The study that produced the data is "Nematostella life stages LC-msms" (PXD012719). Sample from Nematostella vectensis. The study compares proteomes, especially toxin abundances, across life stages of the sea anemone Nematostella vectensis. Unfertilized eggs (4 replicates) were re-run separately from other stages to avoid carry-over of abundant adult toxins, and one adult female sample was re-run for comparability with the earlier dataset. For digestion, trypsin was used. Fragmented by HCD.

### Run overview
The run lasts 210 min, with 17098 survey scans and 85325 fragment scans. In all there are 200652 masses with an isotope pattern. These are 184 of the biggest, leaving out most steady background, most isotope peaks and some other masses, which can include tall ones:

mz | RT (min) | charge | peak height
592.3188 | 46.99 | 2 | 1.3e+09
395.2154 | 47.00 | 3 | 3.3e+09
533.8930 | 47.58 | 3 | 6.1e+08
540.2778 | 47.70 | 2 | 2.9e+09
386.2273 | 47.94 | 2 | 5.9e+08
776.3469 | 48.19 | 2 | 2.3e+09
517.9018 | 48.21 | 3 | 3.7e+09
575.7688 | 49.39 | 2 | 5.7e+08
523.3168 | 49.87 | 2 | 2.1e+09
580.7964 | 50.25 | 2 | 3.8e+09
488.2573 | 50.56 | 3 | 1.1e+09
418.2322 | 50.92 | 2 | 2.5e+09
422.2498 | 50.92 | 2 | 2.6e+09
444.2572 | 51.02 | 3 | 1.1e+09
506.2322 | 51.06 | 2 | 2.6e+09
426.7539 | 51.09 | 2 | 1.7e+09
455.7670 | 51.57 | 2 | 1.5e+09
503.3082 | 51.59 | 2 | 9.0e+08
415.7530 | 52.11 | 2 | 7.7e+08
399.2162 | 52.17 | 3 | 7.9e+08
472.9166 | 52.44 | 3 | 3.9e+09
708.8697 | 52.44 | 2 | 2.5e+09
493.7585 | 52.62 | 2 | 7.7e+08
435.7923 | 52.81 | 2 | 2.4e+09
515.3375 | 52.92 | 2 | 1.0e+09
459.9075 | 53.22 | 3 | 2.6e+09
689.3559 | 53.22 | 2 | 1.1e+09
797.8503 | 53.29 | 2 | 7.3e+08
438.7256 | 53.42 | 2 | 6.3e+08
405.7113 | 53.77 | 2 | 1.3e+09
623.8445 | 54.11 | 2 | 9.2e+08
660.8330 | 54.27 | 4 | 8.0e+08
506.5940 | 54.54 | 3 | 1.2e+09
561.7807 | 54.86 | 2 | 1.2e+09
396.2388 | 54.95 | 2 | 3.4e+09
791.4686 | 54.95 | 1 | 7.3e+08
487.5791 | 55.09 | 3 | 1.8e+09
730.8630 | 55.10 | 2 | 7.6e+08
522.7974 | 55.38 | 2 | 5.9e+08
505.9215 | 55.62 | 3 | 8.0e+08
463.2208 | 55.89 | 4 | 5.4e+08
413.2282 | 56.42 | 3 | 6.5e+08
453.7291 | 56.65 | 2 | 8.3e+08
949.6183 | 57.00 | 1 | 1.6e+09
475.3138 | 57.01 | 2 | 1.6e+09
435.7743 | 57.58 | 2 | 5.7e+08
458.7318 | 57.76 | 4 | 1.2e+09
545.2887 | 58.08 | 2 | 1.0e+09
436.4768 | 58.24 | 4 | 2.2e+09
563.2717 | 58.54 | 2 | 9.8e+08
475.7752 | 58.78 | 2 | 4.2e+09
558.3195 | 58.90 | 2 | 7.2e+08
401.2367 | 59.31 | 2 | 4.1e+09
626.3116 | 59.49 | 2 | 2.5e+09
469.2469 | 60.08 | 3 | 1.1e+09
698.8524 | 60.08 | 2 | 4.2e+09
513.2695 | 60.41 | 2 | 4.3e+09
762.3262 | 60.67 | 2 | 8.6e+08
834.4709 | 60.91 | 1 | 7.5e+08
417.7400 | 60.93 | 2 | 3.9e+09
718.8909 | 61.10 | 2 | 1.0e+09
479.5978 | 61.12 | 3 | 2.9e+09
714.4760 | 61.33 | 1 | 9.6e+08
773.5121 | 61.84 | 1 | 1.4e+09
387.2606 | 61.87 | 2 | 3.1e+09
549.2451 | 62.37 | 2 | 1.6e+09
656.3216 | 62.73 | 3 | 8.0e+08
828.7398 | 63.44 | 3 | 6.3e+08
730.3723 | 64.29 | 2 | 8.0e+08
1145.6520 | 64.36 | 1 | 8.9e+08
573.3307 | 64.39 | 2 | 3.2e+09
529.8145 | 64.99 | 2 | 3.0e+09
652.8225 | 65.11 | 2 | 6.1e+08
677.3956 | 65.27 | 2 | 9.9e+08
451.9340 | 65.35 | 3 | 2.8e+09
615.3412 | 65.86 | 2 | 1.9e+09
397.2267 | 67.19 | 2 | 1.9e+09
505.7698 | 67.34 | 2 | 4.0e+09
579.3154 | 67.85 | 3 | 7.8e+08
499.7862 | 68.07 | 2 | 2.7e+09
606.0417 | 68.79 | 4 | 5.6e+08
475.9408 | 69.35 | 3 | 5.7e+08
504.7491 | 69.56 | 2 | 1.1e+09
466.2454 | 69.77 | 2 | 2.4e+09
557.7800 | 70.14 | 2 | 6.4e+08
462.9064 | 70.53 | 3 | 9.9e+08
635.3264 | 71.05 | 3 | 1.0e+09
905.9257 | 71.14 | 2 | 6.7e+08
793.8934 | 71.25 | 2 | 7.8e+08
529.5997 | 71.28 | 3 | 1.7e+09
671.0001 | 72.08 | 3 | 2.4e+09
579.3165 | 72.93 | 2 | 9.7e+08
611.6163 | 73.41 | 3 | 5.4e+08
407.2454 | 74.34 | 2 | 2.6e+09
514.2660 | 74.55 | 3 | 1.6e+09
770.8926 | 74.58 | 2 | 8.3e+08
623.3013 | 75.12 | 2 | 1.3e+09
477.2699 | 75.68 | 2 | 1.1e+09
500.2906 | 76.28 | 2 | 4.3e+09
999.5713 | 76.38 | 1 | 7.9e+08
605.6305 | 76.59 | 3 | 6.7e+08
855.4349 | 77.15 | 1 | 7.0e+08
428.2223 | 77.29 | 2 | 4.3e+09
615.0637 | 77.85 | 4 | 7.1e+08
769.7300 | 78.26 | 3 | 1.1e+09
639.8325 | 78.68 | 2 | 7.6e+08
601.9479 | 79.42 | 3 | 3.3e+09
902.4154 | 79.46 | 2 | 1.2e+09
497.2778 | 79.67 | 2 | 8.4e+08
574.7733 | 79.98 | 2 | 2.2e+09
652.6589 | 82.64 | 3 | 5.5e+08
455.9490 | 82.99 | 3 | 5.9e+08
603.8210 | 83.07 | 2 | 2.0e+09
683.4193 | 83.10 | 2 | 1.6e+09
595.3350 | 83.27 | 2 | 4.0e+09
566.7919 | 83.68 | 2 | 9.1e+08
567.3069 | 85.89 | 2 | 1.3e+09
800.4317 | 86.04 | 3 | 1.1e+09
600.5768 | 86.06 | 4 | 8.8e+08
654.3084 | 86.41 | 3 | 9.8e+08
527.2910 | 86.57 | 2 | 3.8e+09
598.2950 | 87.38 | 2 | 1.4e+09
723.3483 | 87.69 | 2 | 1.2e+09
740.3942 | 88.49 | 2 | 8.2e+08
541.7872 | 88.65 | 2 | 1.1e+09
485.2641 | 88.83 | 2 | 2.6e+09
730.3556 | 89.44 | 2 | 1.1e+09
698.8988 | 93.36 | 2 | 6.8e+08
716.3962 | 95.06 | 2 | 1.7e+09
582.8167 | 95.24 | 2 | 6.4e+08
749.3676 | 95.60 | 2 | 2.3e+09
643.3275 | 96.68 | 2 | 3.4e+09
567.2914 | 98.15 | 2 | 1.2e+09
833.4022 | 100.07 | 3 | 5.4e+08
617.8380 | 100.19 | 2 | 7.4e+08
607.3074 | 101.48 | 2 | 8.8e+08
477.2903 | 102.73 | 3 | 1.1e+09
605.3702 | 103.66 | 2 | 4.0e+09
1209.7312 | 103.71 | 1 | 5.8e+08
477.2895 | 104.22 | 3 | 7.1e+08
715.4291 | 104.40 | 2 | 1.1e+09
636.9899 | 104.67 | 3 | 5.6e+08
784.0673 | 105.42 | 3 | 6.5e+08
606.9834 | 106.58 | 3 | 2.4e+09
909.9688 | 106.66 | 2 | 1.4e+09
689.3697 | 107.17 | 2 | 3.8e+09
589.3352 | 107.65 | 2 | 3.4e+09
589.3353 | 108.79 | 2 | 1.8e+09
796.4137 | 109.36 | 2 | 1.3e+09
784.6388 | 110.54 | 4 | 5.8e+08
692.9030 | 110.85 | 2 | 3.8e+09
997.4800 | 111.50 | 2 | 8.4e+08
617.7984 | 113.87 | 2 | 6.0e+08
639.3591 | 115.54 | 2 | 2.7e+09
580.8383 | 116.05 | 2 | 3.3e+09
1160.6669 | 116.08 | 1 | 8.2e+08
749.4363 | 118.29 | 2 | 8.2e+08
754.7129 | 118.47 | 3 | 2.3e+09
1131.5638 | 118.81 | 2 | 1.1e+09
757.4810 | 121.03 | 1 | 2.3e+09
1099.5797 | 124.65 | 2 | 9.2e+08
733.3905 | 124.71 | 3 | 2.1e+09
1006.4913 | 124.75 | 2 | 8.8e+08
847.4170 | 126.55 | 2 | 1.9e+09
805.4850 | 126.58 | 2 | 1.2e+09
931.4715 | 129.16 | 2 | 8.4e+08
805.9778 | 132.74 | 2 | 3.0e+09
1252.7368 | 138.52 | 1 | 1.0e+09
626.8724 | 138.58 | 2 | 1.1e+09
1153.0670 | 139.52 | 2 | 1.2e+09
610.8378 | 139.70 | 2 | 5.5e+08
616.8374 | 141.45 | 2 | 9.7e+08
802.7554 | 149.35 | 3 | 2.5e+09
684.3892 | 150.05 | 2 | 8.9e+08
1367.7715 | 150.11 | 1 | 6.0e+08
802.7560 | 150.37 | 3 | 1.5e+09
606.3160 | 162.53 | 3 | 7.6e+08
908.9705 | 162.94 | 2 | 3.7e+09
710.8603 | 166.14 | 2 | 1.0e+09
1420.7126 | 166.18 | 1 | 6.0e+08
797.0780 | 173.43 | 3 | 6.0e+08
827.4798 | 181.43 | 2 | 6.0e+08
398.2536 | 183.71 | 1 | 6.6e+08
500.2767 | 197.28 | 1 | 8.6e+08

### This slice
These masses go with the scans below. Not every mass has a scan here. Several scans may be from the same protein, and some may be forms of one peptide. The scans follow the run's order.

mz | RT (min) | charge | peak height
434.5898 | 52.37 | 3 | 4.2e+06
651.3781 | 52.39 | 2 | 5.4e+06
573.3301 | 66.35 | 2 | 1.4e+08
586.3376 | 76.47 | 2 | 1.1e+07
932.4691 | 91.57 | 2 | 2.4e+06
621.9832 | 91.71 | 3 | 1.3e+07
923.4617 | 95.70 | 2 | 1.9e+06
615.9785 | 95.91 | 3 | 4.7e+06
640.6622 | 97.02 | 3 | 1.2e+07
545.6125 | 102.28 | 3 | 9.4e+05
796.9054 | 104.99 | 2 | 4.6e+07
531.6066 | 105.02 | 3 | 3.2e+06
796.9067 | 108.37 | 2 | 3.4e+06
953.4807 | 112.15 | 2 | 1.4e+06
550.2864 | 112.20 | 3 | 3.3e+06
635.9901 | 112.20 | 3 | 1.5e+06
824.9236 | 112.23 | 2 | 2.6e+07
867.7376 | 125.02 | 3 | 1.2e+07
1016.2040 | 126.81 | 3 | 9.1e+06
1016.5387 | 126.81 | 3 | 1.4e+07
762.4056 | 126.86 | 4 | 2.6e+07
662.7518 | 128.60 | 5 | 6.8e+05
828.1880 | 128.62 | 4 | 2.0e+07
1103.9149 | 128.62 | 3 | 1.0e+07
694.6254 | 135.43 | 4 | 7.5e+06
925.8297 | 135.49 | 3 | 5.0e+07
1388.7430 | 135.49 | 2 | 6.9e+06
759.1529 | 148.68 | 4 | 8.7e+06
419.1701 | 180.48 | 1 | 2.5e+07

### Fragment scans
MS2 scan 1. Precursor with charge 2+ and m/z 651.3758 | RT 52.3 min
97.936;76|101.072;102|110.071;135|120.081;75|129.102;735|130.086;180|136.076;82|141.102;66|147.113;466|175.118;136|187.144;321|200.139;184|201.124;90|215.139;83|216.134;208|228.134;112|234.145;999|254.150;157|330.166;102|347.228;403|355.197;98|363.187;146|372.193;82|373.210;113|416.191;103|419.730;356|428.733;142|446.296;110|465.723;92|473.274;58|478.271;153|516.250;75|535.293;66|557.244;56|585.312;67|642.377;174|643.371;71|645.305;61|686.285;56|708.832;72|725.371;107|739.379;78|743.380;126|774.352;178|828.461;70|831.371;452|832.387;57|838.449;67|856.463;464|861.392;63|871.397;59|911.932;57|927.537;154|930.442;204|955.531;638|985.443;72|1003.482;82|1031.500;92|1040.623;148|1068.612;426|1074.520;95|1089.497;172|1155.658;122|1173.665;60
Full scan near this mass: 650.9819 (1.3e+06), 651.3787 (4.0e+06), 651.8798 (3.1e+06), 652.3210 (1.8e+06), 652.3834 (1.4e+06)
Fragment annotation:
101.072: imm. Q
129.102: y(1)-H2O
130.086: y(1)-NH3
147.113: y(1)
200.139: int(QV-CO)
201.124: int(SL)
216.134: y(2)-H2O
228.134: int(QV)
234.145: y(2)
347.228: y(3)
363.187: b(7)-H2O++
372.193: b(7)++
419.730: b(8)-H2O++
428.733: b(8)++
446.296: y(4)
478.271: b(9)++
585.312: b(5)
642.377: p-H2O++
725.371: b(7)-H2O
743.380: b(7)
838.449: b(8)-H2O
856.463: b(8)
927.537: a(9)
955.531: b(9)
1040.623: a(10)
1068.612: b(10)
Top candidate: RSNQVASLVISK
Reliability: 0.90

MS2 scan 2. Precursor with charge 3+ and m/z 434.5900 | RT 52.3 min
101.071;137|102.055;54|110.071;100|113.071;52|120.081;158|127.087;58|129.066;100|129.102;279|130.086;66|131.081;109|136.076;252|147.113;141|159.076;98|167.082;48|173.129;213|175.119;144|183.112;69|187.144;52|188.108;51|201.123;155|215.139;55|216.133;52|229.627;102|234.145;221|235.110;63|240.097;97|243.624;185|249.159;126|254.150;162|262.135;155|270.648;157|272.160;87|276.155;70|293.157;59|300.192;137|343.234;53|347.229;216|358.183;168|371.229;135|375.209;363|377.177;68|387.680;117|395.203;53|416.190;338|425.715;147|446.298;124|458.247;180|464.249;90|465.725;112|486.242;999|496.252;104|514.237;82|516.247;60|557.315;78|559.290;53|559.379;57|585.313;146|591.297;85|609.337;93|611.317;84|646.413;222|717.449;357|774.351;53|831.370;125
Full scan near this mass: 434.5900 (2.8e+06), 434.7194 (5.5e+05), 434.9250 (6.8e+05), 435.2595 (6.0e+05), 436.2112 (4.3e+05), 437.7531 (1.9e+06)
The same neutral mass as scan 1, at another charge and at about the same time. The peaks in common include scan 1's b(5), y(1), y(2), y(3) and y(4).
Fragment annotation:
101.071: imm. Q
129.102: y(1)-H2O
130.086: y(1)-NH3
147.113: y(1)
215.139: y(4)-NH3++
216.133: y(2)-H2O
234.145: y(2)
235.110: b(4)-NH3++
243.624: b(4)++
254.150: int(ASL-H2O)
272.160: int(ASL)
293.157: b(5)++
300.192: int(SLV)
347.229: y(3)
358.183: b(3)
371.229: int(VASL)
446.298: y(4)
458.247: a(4)
486.242: b(4)
557.315: a(5)
559.379: y(5)
585.313: b(5)
646.413: y(6)
717.449: y(7)
Top candidate: RSNQVASLVISK
Reliability: 0.99

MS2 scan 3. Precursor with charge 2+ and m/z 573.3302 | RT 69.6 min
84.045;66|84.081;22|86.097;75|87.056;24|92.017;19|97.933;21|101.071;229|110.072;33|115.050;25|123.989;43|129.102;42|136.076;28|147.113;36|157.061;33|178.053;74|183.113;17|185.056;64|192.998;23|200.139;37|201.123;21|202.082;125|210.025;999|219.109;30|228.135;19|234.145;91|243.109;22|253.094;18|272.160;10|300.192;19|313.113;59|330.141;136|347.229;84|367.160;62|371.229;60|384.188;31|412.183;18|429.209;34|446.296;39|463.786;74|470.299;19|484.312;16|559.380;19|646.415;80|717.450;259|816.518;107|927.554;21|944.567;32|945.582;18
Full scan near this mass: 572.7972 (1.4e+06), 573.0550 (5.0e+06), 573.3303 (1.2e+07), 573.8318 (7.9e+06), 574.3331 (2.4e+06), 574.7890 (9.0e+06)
Relative to scan 1, the neutral mass is about 156.09 Da lighter. The peaks in common include scan 1's y(1), y(2), y(3) and y(4).
Fragment annotation:
84.045: imm. Q-NH3
84.081: imm. K-NH3
86.097: imm. L/I
87.056: imm. N
101.071: imm. Q
129.102: y(1)-H2O
147.113: y(1)
185.056: b(2)-NH3
202.082: b(2)
234.145: y(2)
272.160: int(ASL)
300.192: int(SLV)
313.113: b(3)-NH3
330.141: b(3)
347.229: y(3)
371.229: int(VASL)
412.183: b(4)-NH3
429.209: b(4)
446.296: y(4)
463.786: y(9)-H2O++
559.380: y(5)
646.415: y(6)
717.450: y(7)
816.518: y(8)
927.554: y(9)-NH3
Top candidate: SNQVASLVISK
Reliability: 0.99

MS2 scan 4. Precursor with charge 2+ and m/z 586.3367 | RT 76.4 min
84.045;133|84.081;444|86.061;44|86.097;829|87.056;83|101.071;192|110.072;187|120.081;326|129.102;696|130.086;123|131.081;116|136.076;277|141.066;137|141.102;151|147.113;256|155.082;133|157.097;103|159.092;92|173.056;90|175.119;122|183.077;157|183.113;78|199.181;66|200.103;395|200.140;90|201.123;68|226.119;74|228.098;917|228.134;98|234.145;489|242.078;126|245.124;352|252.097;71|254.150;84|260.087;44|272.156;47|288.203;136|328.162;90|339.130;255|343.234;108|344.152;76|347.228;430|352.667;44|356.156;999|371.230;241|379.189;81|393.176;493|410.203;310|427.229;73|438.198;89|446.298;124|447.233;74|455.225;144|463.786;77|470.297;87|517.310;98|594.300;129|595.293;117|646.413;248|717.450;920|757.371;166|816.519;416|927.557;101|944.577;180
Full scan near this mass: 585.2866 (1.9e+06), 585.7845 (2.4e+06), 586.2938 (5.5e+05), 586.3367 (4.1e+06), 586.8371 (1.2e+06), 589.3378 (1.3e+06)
Against scan 3, this peptide measures about 26.01 Da heavier. The peaks in common include scan 3's y(1), y(2), y(3), y(4), y(6), y(7) and y(8). Moved by the same mass: scan 3's b(2) to 228.098, b(3) to 356.156, b(4) to 455.225.
Fragment annotation:
84.045: imm. Q-NH3
84.081: imm. K-NH3
86.061: a(1)
86.097: imm. L/I
87.056: imm. N
101.071: imm. Q
129.102: y(1)-H2O
130.086: y(1)-NH3
147.113: y(1)
183.113: int(SL-H2O)
200.103: a(2)
200.140: int(QV-CO)
201.123: int(SL)
228.098: b(2)
228.134: int(QV)
234.145: y(2)
328.162: a(3)
339.130: b(3)-NH3
347.228: y(3)
356.156: b(3)
371.230: int(VASL)
427.229: a(4)
438.198: b(4)-NH3
446.298: y(4)
455.225: b(4)
463.786: y(9)-H2O++
646.413: y(6)
717.450: y(7)
816.519: y(8)
927.557: y(9)-NH3
944.577: y(9)
Top candidate: (+26.02)-SNQVASLVISK
Reliability: 0.70

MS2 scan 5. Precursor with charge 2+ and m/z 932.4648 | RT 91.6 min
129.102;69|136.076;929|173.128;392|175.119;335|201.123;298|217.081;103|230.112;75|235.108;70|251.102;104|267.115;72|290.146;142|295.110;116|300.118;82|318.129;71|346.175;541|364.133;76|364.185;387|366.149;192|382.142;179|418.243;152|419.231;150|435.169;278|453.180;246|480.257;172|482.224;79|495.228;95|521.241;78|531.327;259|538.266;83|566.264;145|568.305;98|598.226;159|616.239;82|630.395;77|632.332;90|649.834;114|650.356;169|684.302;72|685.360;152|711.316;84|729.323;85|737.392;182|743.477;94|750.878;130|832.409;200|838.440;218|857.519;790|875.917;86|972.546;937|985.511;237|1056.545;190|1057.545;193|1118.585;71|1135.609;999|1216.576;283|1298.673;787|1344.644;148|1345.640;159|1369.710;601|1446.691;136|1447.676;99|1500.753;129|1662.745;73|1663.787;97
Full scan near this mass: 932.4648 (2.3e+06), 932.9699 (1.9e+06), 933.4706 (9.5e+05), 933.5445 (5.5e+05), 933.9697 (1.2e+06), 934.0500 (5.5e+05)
Fragment annotation:
136.076: imm. Y
173.128: a(2)
175.119: y(1)
201.123: b(2)
235.108: int(AY)
251.102: int(SY)
267.115: int(YM-CO)
290.146: y(2)
295.110: int(YM)
346.175: b(3)-H2O
364.133: int(SYM-H2O)
364.185: b(3)
366.149: int(YMA)
382.142: int(SYM)
418.243: y(3)
453.180: int(SYMA)
495.228: b(4)
531.327: y(4)
538.266: a(5)
566.264: b(5)
568.305: y(9)++
630.395: y(5)
649.834: y(10)++
685.360: y(11)++
711.316: b(6)-H2O
729.323: b(6)
743.477: y(6)
750.878: y(12)++
832.409: y(13)++
857.519: y(7)
875.917: y(14)++
972.546: y(8)
1118.585: y(9)-NH3
1135.609: y(9)
1298.673: y(10)
1369.710: y(11)
1446.691: b(12)
1500.753: y(12)
Top candidate: LSYMAYYN(+0.98)NLVLKDR
Reliability: 0.98

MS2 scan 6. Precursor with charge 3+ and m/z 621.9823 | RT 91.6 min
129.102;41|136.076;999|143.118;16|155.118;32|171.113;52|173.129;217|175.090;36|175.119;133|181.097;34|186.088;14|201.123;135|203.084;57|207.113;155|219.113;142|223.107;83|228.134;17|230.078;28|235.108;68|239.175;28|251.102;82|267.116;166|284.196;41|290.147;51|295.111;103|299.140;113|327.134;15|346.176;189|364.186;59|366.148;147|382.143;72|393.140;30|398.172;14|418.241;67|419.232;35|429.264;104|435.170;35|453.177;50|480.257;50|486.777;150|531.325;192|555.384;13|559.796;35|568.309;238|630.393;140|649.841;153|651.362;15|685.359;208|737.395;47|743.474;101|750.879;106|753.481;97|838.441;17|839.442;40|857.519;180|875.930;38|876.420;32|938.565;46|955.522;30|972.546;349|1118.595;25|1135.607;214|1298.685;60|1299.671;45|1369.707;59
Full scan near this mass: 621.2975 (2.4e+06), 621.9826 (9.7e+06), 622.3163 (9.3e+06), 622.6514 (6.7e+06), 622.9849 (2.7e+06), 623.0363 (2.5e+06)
Same neutral mass as scan 5, in a different charge state and at about the same time. The peaks in common include scan 5's y(9), y(9)++, y(10), y(10)++, y(11), y(11)++, y(12)++ and y(14)++.
Fragment annotation:
136.076: imm. Y
173.129: a(2)
175.090: int(MA-CO)
175.119: y(1)
201.123: b(2)
203.084: int(MA)
207.113: int(AY-CO)
223.107: int(SY-CO)
228.134: int(NL)
230.078: int(N(+0.98)N)
235.108: int(AY)
251.102: int(SY)
267.116: int(YM-CO)
290.147: y(2)
295.111: int(YM)
299.140: int(YY-CO)
327.134: int(YY)
346.176: b(3)-H2O
364.186: b(3)
366.148: int(YMA)
382.143: int(SYM)
393.140: int(YN(+0.98)N)
398.172: int(AYY)
418.241: y(3)
429.264: y(7)++
453.177: int(SYMA)
486.777: y(8)++
531.325: y(4)
559.796: y(9)-NH3++
568.309: y(9)++
630.393: y(5)
649.841: y(10)++
685.359: y(11)++
743.474: y(6)
750.879: y(12)++
857.519: y(7)
875.930: y(14)++
955.522: y(8)-NH3
972.546: y(8)
1135.607: y(9)
1298.685: y(10)
1369.707: y(11)
Top candidate: LSYMAYYN(+0.98)NLVLKDR
Reliability: 0.99

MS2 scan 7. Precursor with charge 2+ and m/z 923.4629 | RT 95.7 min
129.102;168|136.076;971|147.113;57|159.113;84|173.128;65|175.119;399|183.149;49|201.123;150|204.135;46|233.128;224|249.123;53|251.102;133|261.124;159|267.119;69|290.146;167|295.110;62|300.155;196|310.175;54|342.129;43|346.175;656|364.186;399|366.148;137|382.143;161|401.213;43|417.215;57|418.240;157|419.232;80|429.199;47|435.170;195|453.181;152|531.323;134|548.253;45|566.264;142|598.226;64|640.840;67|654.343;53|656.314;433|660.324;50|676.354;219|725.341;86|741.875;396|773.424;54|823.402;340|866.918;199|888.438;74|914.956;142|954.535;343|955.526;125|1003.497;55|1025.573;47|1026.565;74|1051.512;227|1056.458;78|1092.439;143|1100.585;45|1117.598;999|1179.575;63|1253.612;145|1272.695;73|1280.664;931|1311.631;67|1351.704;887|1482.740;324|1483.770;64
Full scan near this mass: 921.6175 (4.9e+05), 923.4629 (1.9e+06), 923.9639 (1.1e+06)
Fragment annotation:
136.076: imm. Y
173.128: a(2)
175.119: y(1)
201.123: b(2)
251.102: int(SY)
267.119: int(YM-CO)
290.146: y(2)
295.110: int(YM)
346.175: b(3)-H2O
364.186: b(3)
366.148: int(YMA)
382.143: int(SYM)
401.213: y(3)-NH3
418.240: y(3)
453.181: int(SYMA)
531.323: y(4)
548.253: b(5)-H2O
566.264: b(5)
640.840: y(10)++
676.354: y(11)++
741.875: y(12)++
823.402: y(13)++
866.918: y(14)++
914.956: p-NH3++
954.535: y(8)
1117.598: y(9)
1280.664: y(10)
1351.704: y(11)
1482.740: y(12)
Top candidate: LSYMAYYN(-17.03)NLVLKDR
Reliability: 0.35
Next best: LSYMAYYNN(-17.03)LVLKDR (0.35)
Same sequence; the site is what is uncertain.

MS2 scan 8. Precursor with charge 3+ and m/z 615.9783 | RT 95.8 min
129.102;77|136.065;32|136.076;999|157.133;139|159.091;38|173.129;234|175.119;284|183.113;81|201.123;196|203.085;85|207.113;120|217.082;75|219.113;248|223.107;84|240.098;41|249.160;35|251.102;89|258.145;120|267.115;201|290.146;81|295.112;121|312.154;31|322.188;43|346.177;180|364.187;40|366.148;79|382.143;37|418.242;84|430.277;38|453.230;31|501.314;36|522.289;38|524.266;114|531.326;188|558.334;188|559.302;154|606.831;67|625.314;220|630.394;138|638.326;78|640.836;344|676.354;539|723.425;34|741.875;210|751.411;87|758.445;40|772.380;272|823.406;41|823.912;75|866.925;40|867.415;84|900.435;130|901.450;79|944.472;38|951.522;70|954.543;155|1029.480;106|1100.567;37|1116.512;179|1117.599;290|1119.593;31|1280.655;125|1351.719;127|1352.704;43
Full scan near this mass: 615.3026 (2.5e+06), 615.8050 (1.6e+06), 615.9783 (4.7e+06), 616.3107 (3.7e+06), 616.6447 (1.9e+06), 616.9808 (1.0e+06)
Fragment annotation:
136.076: imm. Y
173.129: a(2)
175.119: y(1)
183.113: b(2)-H2O
201.123: b(2)
203.085: int(MA)
223.107: int(SY-CO)
251.102: int(SY)
267.115: int(YM-CO)
290.146: y(2)
295.112: int(YM)
346.177: b(3)-H2O
364.187: b(3)
366.148: int(YMA)
382.143: int(SYM)
418.242: y(3)
531.326: y(4)
559.302: y(9)++
630.394: y(5)
640.836: y(10)++
676.354: y(11)++
741.875: y(12)++
823.406: y(13)++
823.912: y(13)++ M+1
866.925: y(14)++
954.543: y(8)
1100.567: y(9)-NH3
1117.599: y(9)
1280.655: y(10)
Top candidate: LSYMAYYNN(-17.03)LVLKDR
Reliability: 0.35
Next best: LSYMAYYN(-17.03)NLVLKDR (0.35)
Same sequence; the site is what is uncertain.

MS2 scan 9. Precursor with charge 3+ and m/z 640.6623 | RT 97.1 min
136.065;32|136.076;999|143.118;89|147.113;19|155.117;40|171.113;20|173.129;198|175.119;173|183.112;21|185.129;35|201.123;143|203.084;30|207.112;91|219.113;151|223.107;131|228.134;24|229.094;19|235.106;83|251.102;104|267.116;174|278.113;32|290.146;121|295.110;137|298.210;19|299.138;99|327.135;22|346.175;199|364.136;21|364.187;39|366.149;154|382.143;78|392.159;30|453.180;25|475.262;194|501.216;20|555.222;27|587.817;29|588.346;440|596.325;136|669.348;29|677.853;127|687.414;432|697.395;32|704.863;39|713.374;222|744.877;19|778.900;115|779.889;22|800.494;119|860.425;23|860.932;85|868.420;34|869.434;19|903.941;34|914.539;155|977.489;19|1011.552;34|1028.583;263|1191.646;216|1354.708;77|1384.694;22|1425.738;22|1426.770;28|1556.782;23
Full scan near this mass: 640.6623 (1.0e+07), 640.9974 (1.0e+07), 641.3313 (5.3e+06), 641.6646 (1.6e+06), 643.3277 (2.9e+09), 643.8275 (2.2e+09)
Relative to scan 6, the neutral mass is about 56.04 Da heavier. Recurring here: scan 6's b(2), b(3), y(1) and y(2). Moved by the same mass, divided by the ion's charge: scan 6's y(8) to 1028.583, y(9) to 1191.646, y(9)++ to 596.325, y(10) to 1354.708, y(10)++ to 677.853.
Fragment annotation:
136.076: imm. Y
173.129: a(2)
175.119: y(1)
183.112: b(2)-H2O
201.123: b(2)
203.084: int(MA)
207.112: int(AY-CO)
223.107: int(SY-CO)
228.134: int(NL)
229.094: int(NN)
235.106: int(AY)
251.102: int(SY)
267.116: int(YM-CO)
278.113: int(YN)
290.146: y(2)
295.110: int(YM)
299.138: int(YY-CO)
327.135: int(YY)
346.175: b(3)-H2O
364.187: b(3)
366.149: int(YMA)
382.143: int(SYM)
392.159: int(YNN)
453.180: int(SYMA)
475.262: y(3)
555.222: int(YYNN)
587.817: y(9)-NH3++
588.346: y(4)
596.325: y(9)++
669.348: y(10)-NH3++
677.853: y(10)++
687.414: y(5)
704.863: y(11)-NH3++
713.374: y(11)++
778.900: y(12)++
800.494: y(6)
860.425: y(13)++
903.941: y(14)++
914.539: y(7)
1011.552: y(8)-NH3
1028.583: y(8)
1191.646: y(9)
1354.708: y(10)
1425.738: y(11)
1556.782: y(12)
Top candidate: LSYMAYYNNLVLK(+57.02)DR
Reliability: 0.90

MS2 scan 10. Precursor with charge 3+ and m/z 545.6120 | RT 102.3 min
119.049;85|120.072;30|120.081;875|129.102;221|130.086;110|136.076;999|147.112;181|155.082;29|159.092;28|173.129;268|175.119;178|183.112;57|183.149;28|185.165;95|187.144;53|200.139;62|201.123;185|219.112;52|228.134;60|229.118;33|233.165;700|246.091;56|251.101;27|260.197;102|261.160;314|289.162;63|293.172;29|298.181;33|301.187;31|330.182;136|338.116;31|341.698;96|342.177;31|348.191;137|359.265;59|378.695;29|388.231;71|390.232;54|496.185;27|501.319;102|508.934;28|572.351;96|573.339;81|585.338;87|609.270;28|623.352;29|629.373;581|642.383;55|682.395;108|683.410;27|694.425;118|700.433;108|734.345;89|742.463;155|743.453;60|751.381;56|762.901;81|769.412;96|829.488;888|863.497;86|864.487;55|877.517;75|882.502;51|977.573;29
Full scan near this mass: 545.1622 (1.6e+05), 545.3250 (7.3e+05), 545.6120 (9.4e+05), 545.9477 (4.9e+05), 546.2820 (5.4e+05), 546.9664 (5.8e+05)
Fragment annotation: -
Top candidate: none found

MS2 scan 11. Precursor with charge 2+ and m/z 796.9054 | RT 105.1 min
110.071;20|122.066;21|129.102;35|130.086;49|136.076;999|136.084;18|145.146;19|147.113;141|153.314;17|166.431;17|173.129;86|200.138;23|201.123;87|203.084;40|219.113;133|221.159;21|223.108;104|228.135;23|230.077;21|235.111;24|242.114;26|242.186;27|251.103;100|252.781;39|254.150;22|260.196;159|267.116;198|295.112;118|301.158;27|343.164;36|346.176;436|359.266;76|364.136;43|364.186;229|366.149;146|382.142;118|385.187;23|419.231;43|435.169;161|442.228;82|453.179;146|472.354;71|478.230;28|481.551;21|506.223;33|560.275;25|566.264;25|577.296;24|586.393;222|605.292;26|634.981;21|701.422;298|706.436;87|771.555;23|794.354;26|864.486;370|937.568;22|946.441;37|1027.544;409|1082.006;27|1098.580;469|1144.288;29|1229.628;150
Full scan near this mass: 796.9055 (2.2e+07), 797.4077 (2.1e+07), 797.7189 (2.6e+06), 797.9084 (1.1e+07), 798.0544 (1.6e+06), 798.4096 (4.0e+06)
Relative to scan 5, this peptide measures about 271.12 Da lighter. Recurring here: that scan's b(2), b(3) and b(5). Shifted by that mass: scan 5's y(6) to 472.354 (y(4) here), y(7) to 586.393 (y(5) here), y(8) to 701.422 (y(6) here), y(9) to 864.486 (y(7) here), y(10) to 1027.544 (y(8) here).
Fragment annotation:
129.102: y(1)-H2O
130.086: y(1)-NH3
136.076: imm. Y
147.113: y(1)
173.129: a(2)
200.138: int(NL-CO)
201.123: b(2)
203.084: int(MA)
223.108: int(SY-CO)
228.135: int(NL)
230.077: int(N(+0.98)N)
242.186: y(2)-H2O
251.103: int(SY)
260.196: y(2)
267.116: int(YM-CO)
295.112: int(YM)
343.164: int(N(+0.98)NL)
346.176: b(3)-H2O
359.266: y(3)
364.186: b(3)
366.149: int(YMA)
382.142: int(SYM)
442.228: int(N(+0.98)NLV)
453.179: int(SYMA)
472.354: y(4)
506.223: int(YN(+0.98)NL)
566.264: b(5)
586.393: y(5)
701.422: y(6)
864.486: y(7)
1027.544: y(8)
1098.580: y(9)
1229.628: y(10)
Top candidate: LSYMAYYN(+0.98)NLVLK
Reliability: 0.95

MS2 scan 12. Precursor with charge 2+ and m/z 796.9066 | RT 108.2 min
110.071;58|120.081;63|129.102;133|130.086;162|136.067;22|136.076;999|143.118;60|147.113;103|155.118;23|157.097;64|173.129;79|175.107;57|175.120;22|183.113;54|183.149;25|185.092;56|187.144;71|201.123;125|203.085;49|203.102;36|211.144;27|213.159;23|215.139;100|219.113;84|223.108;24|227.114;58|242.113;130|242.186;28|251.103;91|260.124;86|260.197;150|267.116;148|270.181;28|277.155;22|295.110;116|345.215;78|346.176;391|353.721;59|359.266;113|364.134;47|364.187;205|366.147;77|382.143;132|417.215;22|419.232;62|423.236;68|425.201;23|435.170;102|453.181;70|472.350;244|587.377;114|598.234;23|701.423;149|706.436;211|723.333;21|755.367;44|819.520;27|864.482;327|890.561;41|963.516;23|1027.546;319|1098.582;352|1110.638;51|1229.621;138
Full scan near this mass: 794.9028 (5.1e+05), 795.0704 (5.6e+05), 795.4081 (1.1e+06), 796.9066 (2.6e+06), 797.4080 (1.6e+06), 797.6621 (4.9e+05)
The same precursor as scan 11, but 3 min later. A modification may sit on another residue here, which would move the fragments between the two sites. Recurring here: that scan's y(2), y(3), y(4), y(6), y(7), y(8), y(9) and y(10).
Fragment annotation:
129.102: y(1)-H2O
130.086: y(1)-NH3
136.076: imm. Y
147.113: y(1)
173.129: a(2)
183.113: b(2)-H2O
201.123: b(2)
203.085: int(MA)
213.159: int(LV)
223.108: int(SY-CO)
242.186: y(2)-H2O
251.103: int(SY)
260.197: y(2)
267.116: int(YM-CO)
295.110: int(YM)
346.176: b(3)-H2O
359.266: y(3)
364.134: int(SYM-H2O)
364.187: b(3)
366.147: int(YMA)
382.143: int(SYM)
453.181: int(SYMA)
472.350: y(4)
587.377: y(5)
701.423: y(6)
864.482: y(7)
1027.546: y(8)
1098.582: y(9)
1229.621: y(10)
Top candidate: LSYMAYYNN(+0.98)LVLK
Reliability: 0.98

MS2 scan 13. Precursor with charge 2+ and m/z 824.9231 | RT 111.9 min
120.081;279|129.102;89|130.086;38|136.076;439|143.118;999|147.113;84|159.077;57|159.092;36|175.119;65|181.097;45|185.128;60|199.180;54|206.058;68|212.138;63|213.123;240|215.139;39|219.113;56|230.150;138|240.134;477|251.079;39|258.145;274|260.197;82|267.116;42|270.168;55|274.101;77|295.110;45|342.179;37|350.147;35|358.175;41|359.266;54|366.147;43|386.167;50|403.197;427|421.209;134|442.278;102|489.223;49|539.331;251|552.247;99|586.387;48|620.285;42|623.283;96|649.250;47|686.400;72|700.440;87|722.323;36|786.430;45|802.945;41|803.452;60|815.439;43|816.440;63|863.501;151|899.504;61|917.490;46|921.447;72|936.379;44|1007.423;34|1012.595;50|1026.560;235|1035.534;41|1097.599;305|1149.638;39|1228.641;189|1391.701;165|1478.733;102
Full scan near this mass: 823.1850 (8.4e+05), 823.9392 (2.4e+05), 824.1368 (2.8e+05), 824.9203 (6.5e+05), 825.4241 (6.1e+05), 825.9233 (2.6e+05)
Relative to scan 12, this peptide measures about 56.03 Da heavier. The peaks in common include that scan's y(1), y(2) and y(3).
Fragment annotation:
129.102: y(1)-H2O
130.086: y(1)-NH3
136.076: imm. Y
143.118: a(1)
147.113: y(1)
230.150: a(2)
240.134: b(2)-H2O
258.145: b(2)
260.197: y(2)
267.116: int(YM-CO)
295.110: int(YM)
342.179: int(NNL)
359.266: y(3)
366.147: int(YMA)
403.197: b(3)-H2O
421.209: b(3)
552.247: b(4)
586.387: y(5)
623.283: b(5)
700.440: y(6)
863.501: y(7)
1026.560: y(8)
1097.599: y(9)
1228.641: y(10)
1391.701: y(11)
1478.733: y(12)
Top candidate: (+57.02)-LSYMAYYNNLVLK
Reliability: 0.90

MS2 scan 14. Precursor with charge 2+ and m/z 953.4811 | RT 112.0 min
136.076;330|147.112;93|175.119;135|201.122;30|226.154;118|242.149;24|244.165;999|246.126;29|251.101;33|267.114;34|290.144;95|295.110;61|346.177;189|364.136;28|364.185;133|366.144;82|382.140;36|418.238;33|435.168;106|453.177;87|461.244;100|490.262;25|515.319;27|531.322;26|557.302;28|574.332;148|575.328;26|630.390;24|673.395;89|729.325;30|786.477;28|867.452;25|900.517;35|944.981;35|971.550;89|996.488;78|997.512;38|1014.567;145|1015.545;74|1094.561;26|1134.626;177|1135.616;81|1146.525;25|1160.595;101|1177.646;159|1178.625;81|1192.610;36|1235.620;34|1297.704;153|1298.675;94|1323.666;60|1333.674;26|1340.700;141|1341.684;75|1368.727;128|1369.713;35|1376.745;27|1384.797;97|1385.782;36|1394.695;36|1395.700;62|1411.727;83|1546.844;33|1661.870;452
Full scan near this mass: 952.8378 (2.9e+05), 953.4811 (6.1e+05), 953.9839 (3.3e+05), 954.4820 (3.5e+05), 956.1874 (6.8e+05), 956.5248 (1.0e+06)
Relative to scan 9, this peptide measures about 14.02 Da lighter. The peaks in common include scan 9's b(2), b(3), y(1) and y(2). Moved by the same mass: scan 9's y(3) to 461.244, y(4) to 574.332, y(5) to 673.395, y(6) to 786.477, y(7) to 900.517.
Fragment annotation:
136.076: imm. Y
175.119: y(1)
201.122: b(2)
290.144: y(2)
346.177: b(3)-H2O
364.185: b(3)
366.144: int(YMA)
382.140: int(SYM)
453.177: int(SYMA)
461.244: y(3)
557.302: y(4)-NH3
574.332: y(4)
673.395: y(5)
729.325: b(6)
786.477: y(6)
900.517: y(7)
1014.567: y(8)
1160.595: y(9)-NH3
1177.646: y(9)
1323.666: y(10)-NH3
1340.700: y(10)
1394.695: y(11)-NH3
1411.727: y(11)
Top candidate: LSYMAYYNNLVLK(+43.01)DR
Reliability: 0.90

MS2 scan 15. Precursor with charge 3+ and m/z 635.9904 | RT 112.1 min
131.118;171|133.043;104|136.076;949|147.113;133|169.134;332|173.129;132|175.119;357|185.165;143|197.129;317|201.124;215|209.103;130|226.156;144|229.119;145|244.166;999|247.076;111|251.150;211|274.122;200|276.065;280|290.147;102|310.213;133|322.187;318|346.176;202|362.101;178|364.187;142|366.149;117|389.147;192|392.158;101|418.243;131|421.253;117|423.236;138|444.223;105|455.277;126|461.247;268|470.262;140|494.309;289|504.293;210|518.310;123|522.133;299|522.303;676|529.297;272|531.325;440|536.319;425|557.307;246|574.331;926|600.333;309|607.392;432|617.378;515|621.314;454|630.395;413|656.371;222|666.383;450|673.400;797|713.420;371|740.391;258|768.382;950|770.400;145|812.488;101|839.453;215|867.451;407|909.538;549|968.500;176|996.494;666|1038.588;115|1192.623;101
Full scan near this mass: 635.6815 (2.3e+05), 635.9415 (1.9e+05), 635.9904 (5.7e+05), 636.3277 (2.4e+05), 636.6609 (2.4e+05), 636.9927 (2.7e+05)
Same neutral mass as scan 14, at another charge and at about the same time. The peaks in common include that scan's b(2), b(3), y(1), y(2), y(3), y(4) and y(5).
Fragment annotation:
136.076: imm. Y
173.129: a(2)
175.119: y(1)
201.124: b(2)
290.147: y(2)
346.176: b(3)-H2O
364.187: b(3)
366.149: int(YMA)
392.158: int(YNN)
444.223: y(3)-NH3
461.247: y(3)
557.307: y(4)-NH3
574.331: y(4)
656.371: y(5)-NH3
673.400: y(5)
Top candidate: LSYMAYYNNLVLK(+43.01)DR
Reliability: 0.90

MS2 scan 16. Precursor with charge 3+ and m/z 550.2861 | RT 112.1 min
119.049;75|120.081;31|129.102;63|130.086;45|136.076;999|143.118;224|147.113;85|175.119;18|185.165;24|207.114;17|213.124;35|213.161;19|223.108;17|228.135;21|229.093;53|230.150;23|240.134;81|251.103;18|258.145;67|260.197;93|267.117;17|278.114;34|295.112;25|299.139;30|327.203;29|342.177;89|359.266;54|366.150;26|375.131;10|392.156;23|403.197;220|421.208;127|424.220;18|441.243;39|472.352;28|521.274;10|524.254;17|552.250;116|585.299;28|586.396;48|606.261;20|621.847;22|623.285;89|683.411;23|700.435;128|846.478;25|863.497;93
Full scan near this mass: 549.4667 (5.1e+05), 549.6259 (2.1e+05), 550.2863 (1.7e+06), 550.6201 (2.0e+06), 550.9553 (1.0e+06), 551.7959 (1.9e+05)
The same neutral mass as scan 13, in a different charge state and at about the same time. Recurring here: scan 13's b(4), b(5), y(1), y(2), y(3), y(5), y(6) and y(7).
Fragment annotation:
129.102: y(1)-H2O
130.086: y(1)-NH3
136.076: imm. Y
143.118: a(1)
147.113: y(1)
185.165: int(LV-CO)
213.161: int(LV)
223.108: int(SY-CO)
228.135: int(NL)
229.093: int(NN)
230.150: a(2)
240.134: b(2)-H2O
251.103: int(SY)
258.145: b(2)
260.197: y(2)
267.117: int(YM-CO)
278.114: int(YN)
295.112: int(YM)
327.203: int(NLV)
342.177: int(NNL)
359.266: y(3)
366.150: int(YMA)
392.156: int(YNN)
403.197: b(3)-H2O
421.208: b(3)
441.243: int(NNLV)
472.352: y(4)
524.254: a(4)
552.250: b(4)
586.396: y(5)
623.285: b(5)
683.411: y(6)-NH3
700.435: y(6)
846.478: y(7)-NH3
863.497: y(7)
Top candidate: (+57.02)-LSYMAYYNNLVLK
Reliability: 0.75

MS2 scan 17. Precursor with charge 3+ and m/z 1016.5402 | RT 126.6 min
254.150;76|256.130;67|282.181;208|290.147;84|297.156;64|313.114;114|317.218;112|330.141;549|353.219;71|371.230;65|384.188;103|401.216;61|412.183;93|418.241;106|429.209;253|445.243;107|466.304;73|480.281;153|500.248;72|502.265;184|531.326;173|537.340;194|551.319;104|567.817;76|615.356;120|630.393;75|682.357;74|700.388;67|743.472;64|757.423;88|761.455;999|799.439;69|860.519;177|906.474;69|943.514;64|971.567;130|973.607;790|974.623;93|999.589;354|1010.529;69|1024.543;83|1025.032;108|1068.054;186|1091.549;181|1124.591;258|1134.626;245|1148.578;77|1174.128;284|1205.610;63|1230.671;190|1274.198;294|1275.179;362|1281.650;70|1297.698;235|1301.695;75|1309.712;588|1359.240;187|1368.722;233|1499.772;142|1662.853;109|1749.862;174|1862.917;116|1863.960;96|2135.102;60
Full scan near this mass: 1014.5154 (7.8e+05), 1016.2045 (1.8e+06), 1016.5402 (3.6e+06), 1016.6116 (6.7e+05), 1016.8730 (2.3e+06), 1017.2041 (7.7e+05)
Relative to scan 6, the neutral mass is about 1183.67 Da heavier. The peaks in common include scan 6's y(2), y(3), y(4), y(5) and y(6).
Fragment annotation:
290.147: y(2)
313.114: b(3)-NH3
330.141: b(3)
353.219: int(ISK(+42.01)-H2O)
371.230: int(ISK(+42.01))
401.216: y(3)-NH3
412.183: b(4)-NH3
418.241: y(3)
429.209: b(4)
500.248: b(5)
531.326: y(4)
567.817: y(9)++
630.393: y(5)
682.357: b(7)-H2O
743.472: y(6)
799.439: b(8)
971.567: y(8)
1010.529: p-H2O+++
1025.032: y(16)++
1134.626: y(9)
1297.698: y(10)
1301.695: y(22)-NH3++
1368.722: y(11)
1662.853: b(15)-NH3
Top candidate: SNQVASLVISK(+42.01)LSYM(+15.99)AYYNNLVLKDR
Reliability: 0.85

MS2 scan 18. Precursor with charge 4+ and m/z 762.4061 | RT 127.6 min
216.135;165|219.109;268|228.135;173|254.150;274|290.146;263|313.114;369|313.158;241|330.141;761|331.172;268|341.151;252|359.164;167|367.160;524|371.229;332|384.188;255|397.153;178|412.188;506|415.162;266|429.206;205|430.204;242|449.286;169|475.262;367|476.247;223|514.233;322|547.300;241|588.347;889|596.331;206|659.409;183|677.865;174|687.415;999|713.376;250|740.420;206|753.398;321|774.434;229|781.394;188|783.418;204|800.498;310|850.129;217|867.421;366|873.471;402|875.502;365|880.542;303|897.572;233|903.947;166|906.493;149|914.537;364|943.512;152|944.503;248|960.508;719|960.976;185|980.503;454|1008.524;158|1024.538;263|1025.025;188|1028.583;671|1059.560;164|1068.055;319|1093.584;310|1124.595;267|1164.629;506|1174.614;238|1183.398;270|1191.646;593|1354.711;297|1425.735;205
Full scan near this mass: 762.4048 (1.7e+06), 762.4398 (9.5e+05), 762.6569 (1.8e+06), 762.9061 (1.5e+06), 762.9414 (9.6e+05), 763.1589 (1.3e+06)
Compared with scan 9, this peptide measures about 1126.63 Da heavier. Recurring here: that scan's y(8), y(9), y(9)++, y(10), y(10)++, y(11), y(11)++ and y(14)++.
Fragment annotation:
216.135: int(SK)
228.135: int(QV)
290.146: y(2)
313.114: b(3)-NH3
330.141: b(3)
371.229: int(VASL)
429.206: b(4)
475.262: y(3)
588.347: y(4)
596.331: y(9)++
677.865: y(10)++
687.415: y(5)
713.376: y(11)++
800.498: y(6)
873.471: y(22)+++
903.947: y(14)++
906.493: y(23)+++
914.537: y(7)
1024.538: y(16)++
1028.583: y(8)
1068.055: y(17)++
1124.595: y(18)++
1174.614: y(9)-NH3
1191.646: y(9)
1354.711: y(10)
1425.735: y(11)
Top candidate: SNQVASLVISKLSYMAYYNNLVLK(+57.02)DR
Reliability: 0.90

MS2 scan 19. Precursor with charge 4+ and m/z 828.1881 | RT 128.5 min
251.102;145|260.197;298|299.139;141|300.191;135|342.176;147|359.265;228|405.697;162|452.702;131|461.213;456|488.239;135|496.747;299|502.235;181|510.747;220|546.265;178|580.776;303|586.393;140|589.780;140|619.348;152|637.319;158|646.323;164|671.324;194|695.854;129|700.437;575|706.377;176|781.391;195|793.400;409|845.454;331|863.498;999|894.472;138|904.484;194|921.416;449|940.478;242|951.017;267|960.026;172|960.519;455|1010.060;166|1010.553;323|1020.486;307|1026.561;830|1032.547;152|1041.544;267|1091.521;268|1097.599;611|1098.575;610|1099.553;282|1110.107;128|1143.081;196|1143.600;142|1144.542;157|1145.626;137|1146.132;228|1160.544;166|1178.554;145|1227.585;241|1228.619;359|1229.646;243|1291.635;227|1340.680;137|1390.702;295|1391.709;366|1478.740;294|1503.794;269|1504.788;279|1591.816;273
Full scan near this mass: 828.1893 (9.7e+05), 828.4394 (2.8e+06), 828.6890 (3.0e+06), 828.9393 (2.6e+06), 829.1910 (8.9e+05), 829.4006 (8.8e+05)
Relative to scan 13, this peptide measures about 1660.89 Da heavier. Shared peaks include scan 13's y(3), y(5), y(6), y(7), y(8), y(9), y(11) and y(12).
Fragment annotation:
251.102: b(2)
260.197: y(2)
300.191: int(SLV)
342.176: int(NQV)
359.265: y(3)
452.702: b(8)-NH3++
461.213: b(8)++
502.235: b(9)-NH3++
510.747: b(9)++
546.265: b(10)++
580.776: b(11)-H2O++
586.393: y(5)
589.780: b(11)++
637.319: b(12)-H2O++
646.323: b(12)++
695.854: b(13)++
700.437: y(6)
863.498: y(7)
921.416: b(8)
951.017: b(18)-H2O++
960.026: b(18)++
960.519: y(16)++
1010.060: y(17)++
1010.553: y(17)++ M+1
1020.486: b(9)
1026.561: y(8)
1032.547: b(19)-H2O++
1041.544: b(19)++
1091.521: b(10)
1097.599: y(9)
1110.107: y(19)++
1145.626: y(20)++
1146.132: y(20)++ M+1
1160.544: b(11)-H2O
1178.554: b(11)
1291.635: b(12)
1390.702: b(13)
1391.709: y(11)
1478.740: y(12)
1503.794: b(14)
1504.788: b(14) M+1
1591.816: y(13)
Top candidate: SYGQRSNQVASLVISKLSYMAYYNNLVLK
Reliability: 0.99

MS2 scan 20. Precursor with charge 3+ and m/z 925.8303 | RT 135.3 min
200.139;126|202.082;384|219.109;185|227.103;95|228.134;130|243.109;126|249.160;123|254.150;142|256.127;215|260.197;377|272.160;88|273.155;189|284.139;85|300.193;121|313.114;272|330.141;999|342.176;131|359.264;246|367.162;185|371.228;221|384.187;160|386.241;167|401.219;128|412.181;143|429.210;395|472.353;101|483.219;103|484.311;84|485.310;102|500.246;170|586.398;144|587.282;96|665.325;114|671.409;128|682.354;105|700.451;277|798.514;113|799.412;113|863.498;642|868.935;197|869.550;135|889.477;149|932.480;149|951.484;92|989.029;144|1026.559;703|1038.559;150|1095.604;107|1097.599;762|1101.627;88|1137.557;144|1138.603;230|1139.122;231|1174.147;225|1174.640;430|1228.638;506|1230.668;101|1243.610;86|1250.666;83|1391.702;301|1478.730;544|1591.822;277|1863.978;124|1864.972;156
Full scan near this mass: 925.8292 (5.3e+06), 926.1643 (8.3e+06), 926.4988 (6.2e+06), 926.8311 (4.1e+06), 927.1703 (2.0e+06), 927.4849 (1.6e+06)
Against scan 18, the neutral mass is about 271.13 Da lighter. The peaks in common include scan 18's b(3) and b(4). Moved by the same mass, divided by the ion's charge: scan 18's y(17)++ to 932.480 (y(15)++ here), y(18)++ to 989.029 (y(16)++ here).
Fragment annotation:
200.139: int(QV-CO)
202.082: b(2)
228.134: int(QV)
243.109: int(NQ)
254.150: int(ASL-H2O)
260.197: y(2)
272.160: int(ASL)
273.155: int(SK(+57.02))
300.193: int(SLV)
313.114: b(3)-NH3
330.141: b(3)
342.176: int(NQV)
359.264: y(3)
371.228: int(VASL)
386.241: int(ISK(+57.02))
412.181: b(4)-NH3
429.210: b(4)
472.353: y(4)
483.219: b(5)-NH3
485.310: int(VISK(+57.02))
500.246: b(5)
586.398: y(5)
587.282: b(6)
682.354: b(7)-H2O
863.498: y(7)
932.480: y(15)++
989.029: y(16)++
1026.559: y(8)
1038.559: y(17)++
1097.599: y(9)
1174.147: y(20)++
1174.640: y(20)++ M+1
1228.638: y(10)
1391.702: y(11)
1478.730: y(12)
1591.822: y(13)
1863.978: y(15)
1864.972: y(15) M+1
Top candidate: SNQVASLVISK(+57.02)LSYMAYYNNLVLK
Reliability: 0.75

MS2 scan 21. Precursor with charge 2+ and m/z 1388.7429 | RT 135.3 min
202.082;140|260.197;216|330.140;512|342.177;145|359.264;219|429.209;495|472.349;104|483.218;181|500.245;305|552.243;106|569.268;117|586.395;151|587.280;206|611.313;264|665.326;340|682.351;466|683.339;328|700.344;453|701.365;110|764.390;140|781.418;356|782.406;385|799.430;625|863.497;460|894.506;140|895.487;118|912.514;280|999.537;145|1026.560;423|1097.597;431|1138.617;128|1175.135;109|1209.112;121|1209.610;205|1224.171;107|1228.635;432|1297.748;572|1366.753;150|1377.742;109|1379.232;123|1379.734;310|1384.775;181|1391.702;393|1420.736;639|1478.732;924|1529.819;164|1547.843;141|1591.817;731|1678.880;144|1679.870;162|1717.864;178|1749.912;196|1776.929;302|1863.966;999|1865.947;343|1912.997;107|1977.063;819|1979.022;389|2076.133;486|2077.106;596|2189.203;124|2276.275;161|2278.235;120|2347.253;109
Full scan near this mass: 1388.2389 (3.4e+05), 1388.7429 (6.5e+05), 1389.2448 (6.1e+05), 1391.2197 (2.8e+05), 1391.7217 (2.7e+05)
Against scan 19, the neutral mass is about 533.25 Da lighter. The peaks in common include scan 19's y(3), y(5), y(7), y(8), y(9), y(11), y(12) and y(13).
Fragment annotation:
202.082: b(2)
260.197: y(2)
330.140: b(3)
342.177: int(NQV)
359.264: y(3)
429.209: b(4)
472.349: y(4)
483.218: b(5)-NH3
500.245: b(5)
569.268: b(6)-H2O
586.395: y(5)
587.280: b(6)
682.351: b(7)-H2O
683.339: b(7)-NH3
781.418: b(8)-H2O
782.406: b(8)-NH3
799.430: b(8)
863.497: y(7)
894.506: b(9)-H2O
895.487: b(9)-NH3
912.514: b(9)
999.537: b(10)
1026.560: y(8)
1097.597: y(9)
1209.610: b(21)++
1224.171: y(21)++
1228.635: y(10)
1379.734: p-H2O++
1391.702: y(11)
1478.732: y(12)
1591.817: y(13)
1679.870: b(15)
2077.106: y(17)
Top candidate: SNQVASLVISK(+58.01)LSYMAYYNNLVLK
Reliability: 0.75

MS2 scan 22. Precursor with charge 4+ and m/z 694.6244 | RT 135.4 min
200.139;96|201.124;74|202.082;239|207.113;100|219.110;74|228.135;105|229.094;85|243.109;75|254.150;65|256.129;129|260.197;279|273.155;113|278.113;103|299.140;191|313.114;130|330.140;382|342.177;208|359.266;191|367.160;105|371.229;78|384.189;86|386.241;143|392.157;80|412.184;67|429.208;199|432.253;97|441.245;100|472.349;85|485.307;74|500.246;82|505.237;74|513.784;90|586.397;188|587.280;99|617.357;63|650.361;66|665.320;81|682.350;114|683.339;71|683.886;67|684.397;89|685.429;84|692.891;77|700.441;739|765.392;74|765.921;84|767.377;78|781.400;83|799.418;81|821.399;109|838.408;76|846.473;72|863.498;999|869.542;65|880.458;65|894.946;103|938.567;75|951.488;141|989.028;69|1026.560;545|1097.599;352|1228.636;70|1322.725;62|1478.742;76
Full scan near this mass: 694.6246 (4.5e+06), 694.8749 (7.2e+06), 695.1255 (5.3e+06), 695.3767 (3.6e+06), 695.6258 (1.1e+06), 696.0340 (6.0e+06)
Compared with scan 18, the neutral mass is about 271.13 Da lighter. Recurring here: scan 18's b(3) and b(4). Shifted by that mass, divided by the ion's charge: scan 18's y(18)++ to 989.028 (y(16)++ here).
Fragment annotation:
200.139: int(QV-CO)
201.124: int(SL)
202.082: b(2)
228.135: int(QV)
229.094: int(NN)
243.109: int(NQ)
260.197: y(2)
273.155: int(SK(+57.02))
278.113: int(YN)
313.114: b(3)-NH3
330.140: b(3)
342.177: int(NQV)
359.266: y(3)
371.229: int(VASL)
386.241: int(ISK(+57.02))
392.157: int(YNN)
412.184: b(4)-NH3
429.208: b(4)
432.253: y(7)++
441.245: int(NNLV)
472.349: y(4)
485.307: int(VISK(+57.02))
500.246: b(5)
505.237: int(YNNL)
513.784: y(8)++
586.397: y(5)
587.280: b(6)
682.350: b(7)-H2O
683.339: b(7)-NH3
683.886: b(13)-H2O++
692.891: b(13)++
700.441: y(6)
846.473: y(7)-NH3
863.498: y(7)
880.458: y(14)-NH3++
989.028: y(16)++
1026.560: y(8)
1097.599: y(9)
1228.636: y(10)
1478.742: y(12)
Top candidate: SNQVASLVISK(+57.02)LSYMAYYNNLVLK
Reliability: 0.70

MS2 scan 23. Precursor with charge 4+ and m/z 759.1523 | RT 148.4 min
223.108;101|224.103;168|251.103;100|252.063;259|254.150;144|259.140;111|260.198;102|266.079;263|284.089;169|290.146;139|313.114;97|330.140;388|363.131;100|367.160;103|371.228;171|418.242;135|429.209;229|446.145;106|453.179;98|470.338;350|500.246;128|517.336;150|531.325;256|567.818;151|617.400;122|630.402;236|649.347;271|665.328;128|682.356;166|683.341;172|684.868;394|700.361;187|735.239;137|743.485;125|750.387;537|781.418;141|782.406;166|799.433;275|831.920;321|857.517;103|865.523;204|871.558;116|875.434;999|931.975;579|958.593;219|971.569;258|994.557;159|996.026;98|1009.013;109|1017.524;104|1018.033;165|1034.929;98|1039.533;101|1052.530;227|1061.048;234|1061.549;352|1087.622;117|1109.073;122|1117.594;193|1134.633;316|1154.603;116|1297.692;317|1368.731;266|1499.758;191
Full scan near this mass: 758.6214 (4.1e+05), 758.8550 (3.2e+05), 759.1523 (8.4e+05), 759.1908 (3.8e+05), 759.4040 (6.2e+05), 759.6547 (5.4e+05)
Against scan 18, the neutral mass is about 13.02 Da lighter. Shared peaks include scan 18's b(3), b(4) and y(2). Moved by the same mass, divided by the ion's charge: scan 18's y(16)++ to 1018.033, y(17)++ to 1061.549.
Fragment annotation:
223.108: int(SY-CO)
251.103: int(SY)
290.146: y(2)
313.114: b(3)-NH3
330.140: b(3)
371.228: int(VASL)
418.242: y(3)
429.209: b(4)
500.246: b(5)
531.325: y(4)
567.818: y(9)++
630.402: y(5)
649.347: y(10)++
682.356: b(7)-H2O
683.341: b(7)-NH3
684.868: y(11)++
700.361: b(7)
743.485: y(6)
781.418: b(8)-H2O
782.406: b(8)-NH3
799.433: b(8)
857.517: y(7)
971.569: y(8)
1009.013: y(16)-H2O++
1018.033: y(16)++
1052.530: y(17)-H2O++
1061.549: y(17)++
1109.073: y(18)-H2O++
1117.594: y(9)-NH3
1134.633: y(9)
1297.692: y(10)
1368.731: y(11)
Top candidate: SNQVASLVISK(+27.99)LSYM(+15.99)AYYNNLVLKDR
Reliability: 0.60
Next best: SNQVASLVISKLS(+27.99)YM(+15.99)AYYNNLVLKDR (0.15); SNQVASLVIS(+27.99)KLSYM(+15.99)AYYNNLVLKDR (0.10)
Same sequence; the site is what is uncertain.

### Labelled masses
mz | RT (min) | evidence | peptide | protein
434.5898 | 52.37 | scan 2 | RSNQVASLVISK | Vitellogenin (A7S177)
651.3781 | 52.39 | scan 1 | RSNQVASLVISK | Vitellogenin (A7S177)
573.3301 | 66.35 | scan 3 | SNQVASLVISK | Vitellogenin (A7S177)
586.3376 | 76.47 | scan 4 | (+26.02)-SNQVASLVISK (uncertain) | Vitellogenin (A7S177), if the peptide is right
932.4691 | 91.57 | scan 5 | LSYMAYYN(+0.98)NLVLKDR | Vitellogenin (A7S177)
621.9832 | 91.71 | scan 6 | LSYMAYYN(+0.98)NLVLKDR | Vitellogenin (A7S177)
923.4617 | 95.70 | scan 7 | LSYMAYYN(-17.03)NLVLKDR (only a guess) | Vitellogenin (A7S177), if the peptide is right
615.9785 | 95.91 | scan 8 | LSYMAYYNN(-17.03)LVLKDR (only a guess) | Vitellogenin (A7S177), if the peptide is right
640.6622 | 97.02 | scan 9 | LSYMAYYNNLVLK(+57.02)DR | Vitellogenin (A7S177)
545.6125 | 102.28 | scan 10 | not assigned | -
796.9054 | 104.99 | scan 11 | LSYMAYYN(+0.98)NLVLK | Vitellogenin (A7S177)
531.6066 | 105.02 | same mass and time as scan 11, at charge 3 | LSYMAYYN(+0.98)NLVLK | Vitellogenin (A7S177)
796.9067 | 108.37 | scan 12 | LSYMAYYNN(+0.98)LVLK | Vitellogenin (A7S177)
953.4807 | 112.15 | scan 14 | LSYMAYYNNLVLK(+43.01)DR | Vitellogenin (A7S177)
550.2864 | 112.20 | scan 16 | (+57.02)-LSYMAYYNNLVLK (uncertain) | Vitellogenin (A7S177), if the peptide is right
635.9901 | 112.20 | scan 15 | LSYMAYYNNLVLK(+43.01)DR | Vitellogenin (A7S177)
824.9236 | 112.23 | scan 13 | (+57.02)-LSYMAYYNNLVLK | Vitellogenin (A7S177)
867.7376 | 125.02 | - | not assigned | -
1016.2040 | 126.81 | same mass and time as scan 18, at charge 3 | SNQVASLVISKLSYMAYYNNLVLK(+57.02)DR | Vitellogenin (A7S177)
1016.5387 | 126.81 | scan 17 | SNQVASLVISK(+42.01)LSYM(+15.99)AYYNNLVLKDR | Vitellogenin (A7S177)
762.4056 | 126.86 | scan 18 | SNQVASLVISKLSYMAYYNNLVLK(+57.02)DR | Vitellogenin (A7S177)
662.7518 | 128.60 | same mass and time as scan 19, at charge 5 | SYGQRSNQVASLVISKLSYMAYYNNLVLK | Vitellogenin (A7S177)
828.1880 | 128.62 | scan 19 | SYGQRSNQVASLVISKLSYMAYYNNLVLK | Vitellogenin (A7S177)
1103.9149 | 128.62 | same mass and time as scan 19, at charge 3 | SYGQRSNQVASLVISKLSYMAYYNNLVLK | Vitellogenin (A7S177)
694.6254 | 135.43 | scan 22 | SNQVASLVISK(+57.02)LSYMAYYNNLVLK (uncertain) | Vitellogenin (A7S177), if the peptide is right
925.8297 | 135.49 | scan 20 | SNQVASLVISK(+57.02)LSYMAYYNNLVLK (uncertain) | Vitellogenin (A7S177), if the peptide is right
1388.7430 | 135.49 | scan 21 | SNQVASLVISK(+58.01)LSYMAYYNNLVLK (uncertain) | Vitellogenin (A7S177), if the peptide is right
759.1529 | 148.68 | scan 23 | SNQVASLVISK(+27.99)LSYM(+15.99)AYYNNLVLKDR (site uncertain) | Vitellogenin (A7S177)
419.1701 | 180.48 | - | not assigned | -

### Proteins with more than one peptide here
- Scans 1, 2, 3, 5, 6, 9, 11, 12, 13, 14, 15, 17, 18, 19 and 23: 6 peptides of Vitellogenin (NEMVEDRAFT_v1g205229, A7S177). These scans cover residues 661-691 of its 1488 residues. Scans 4, 7, 8, 16, 20, 21 and 22 may belong here too.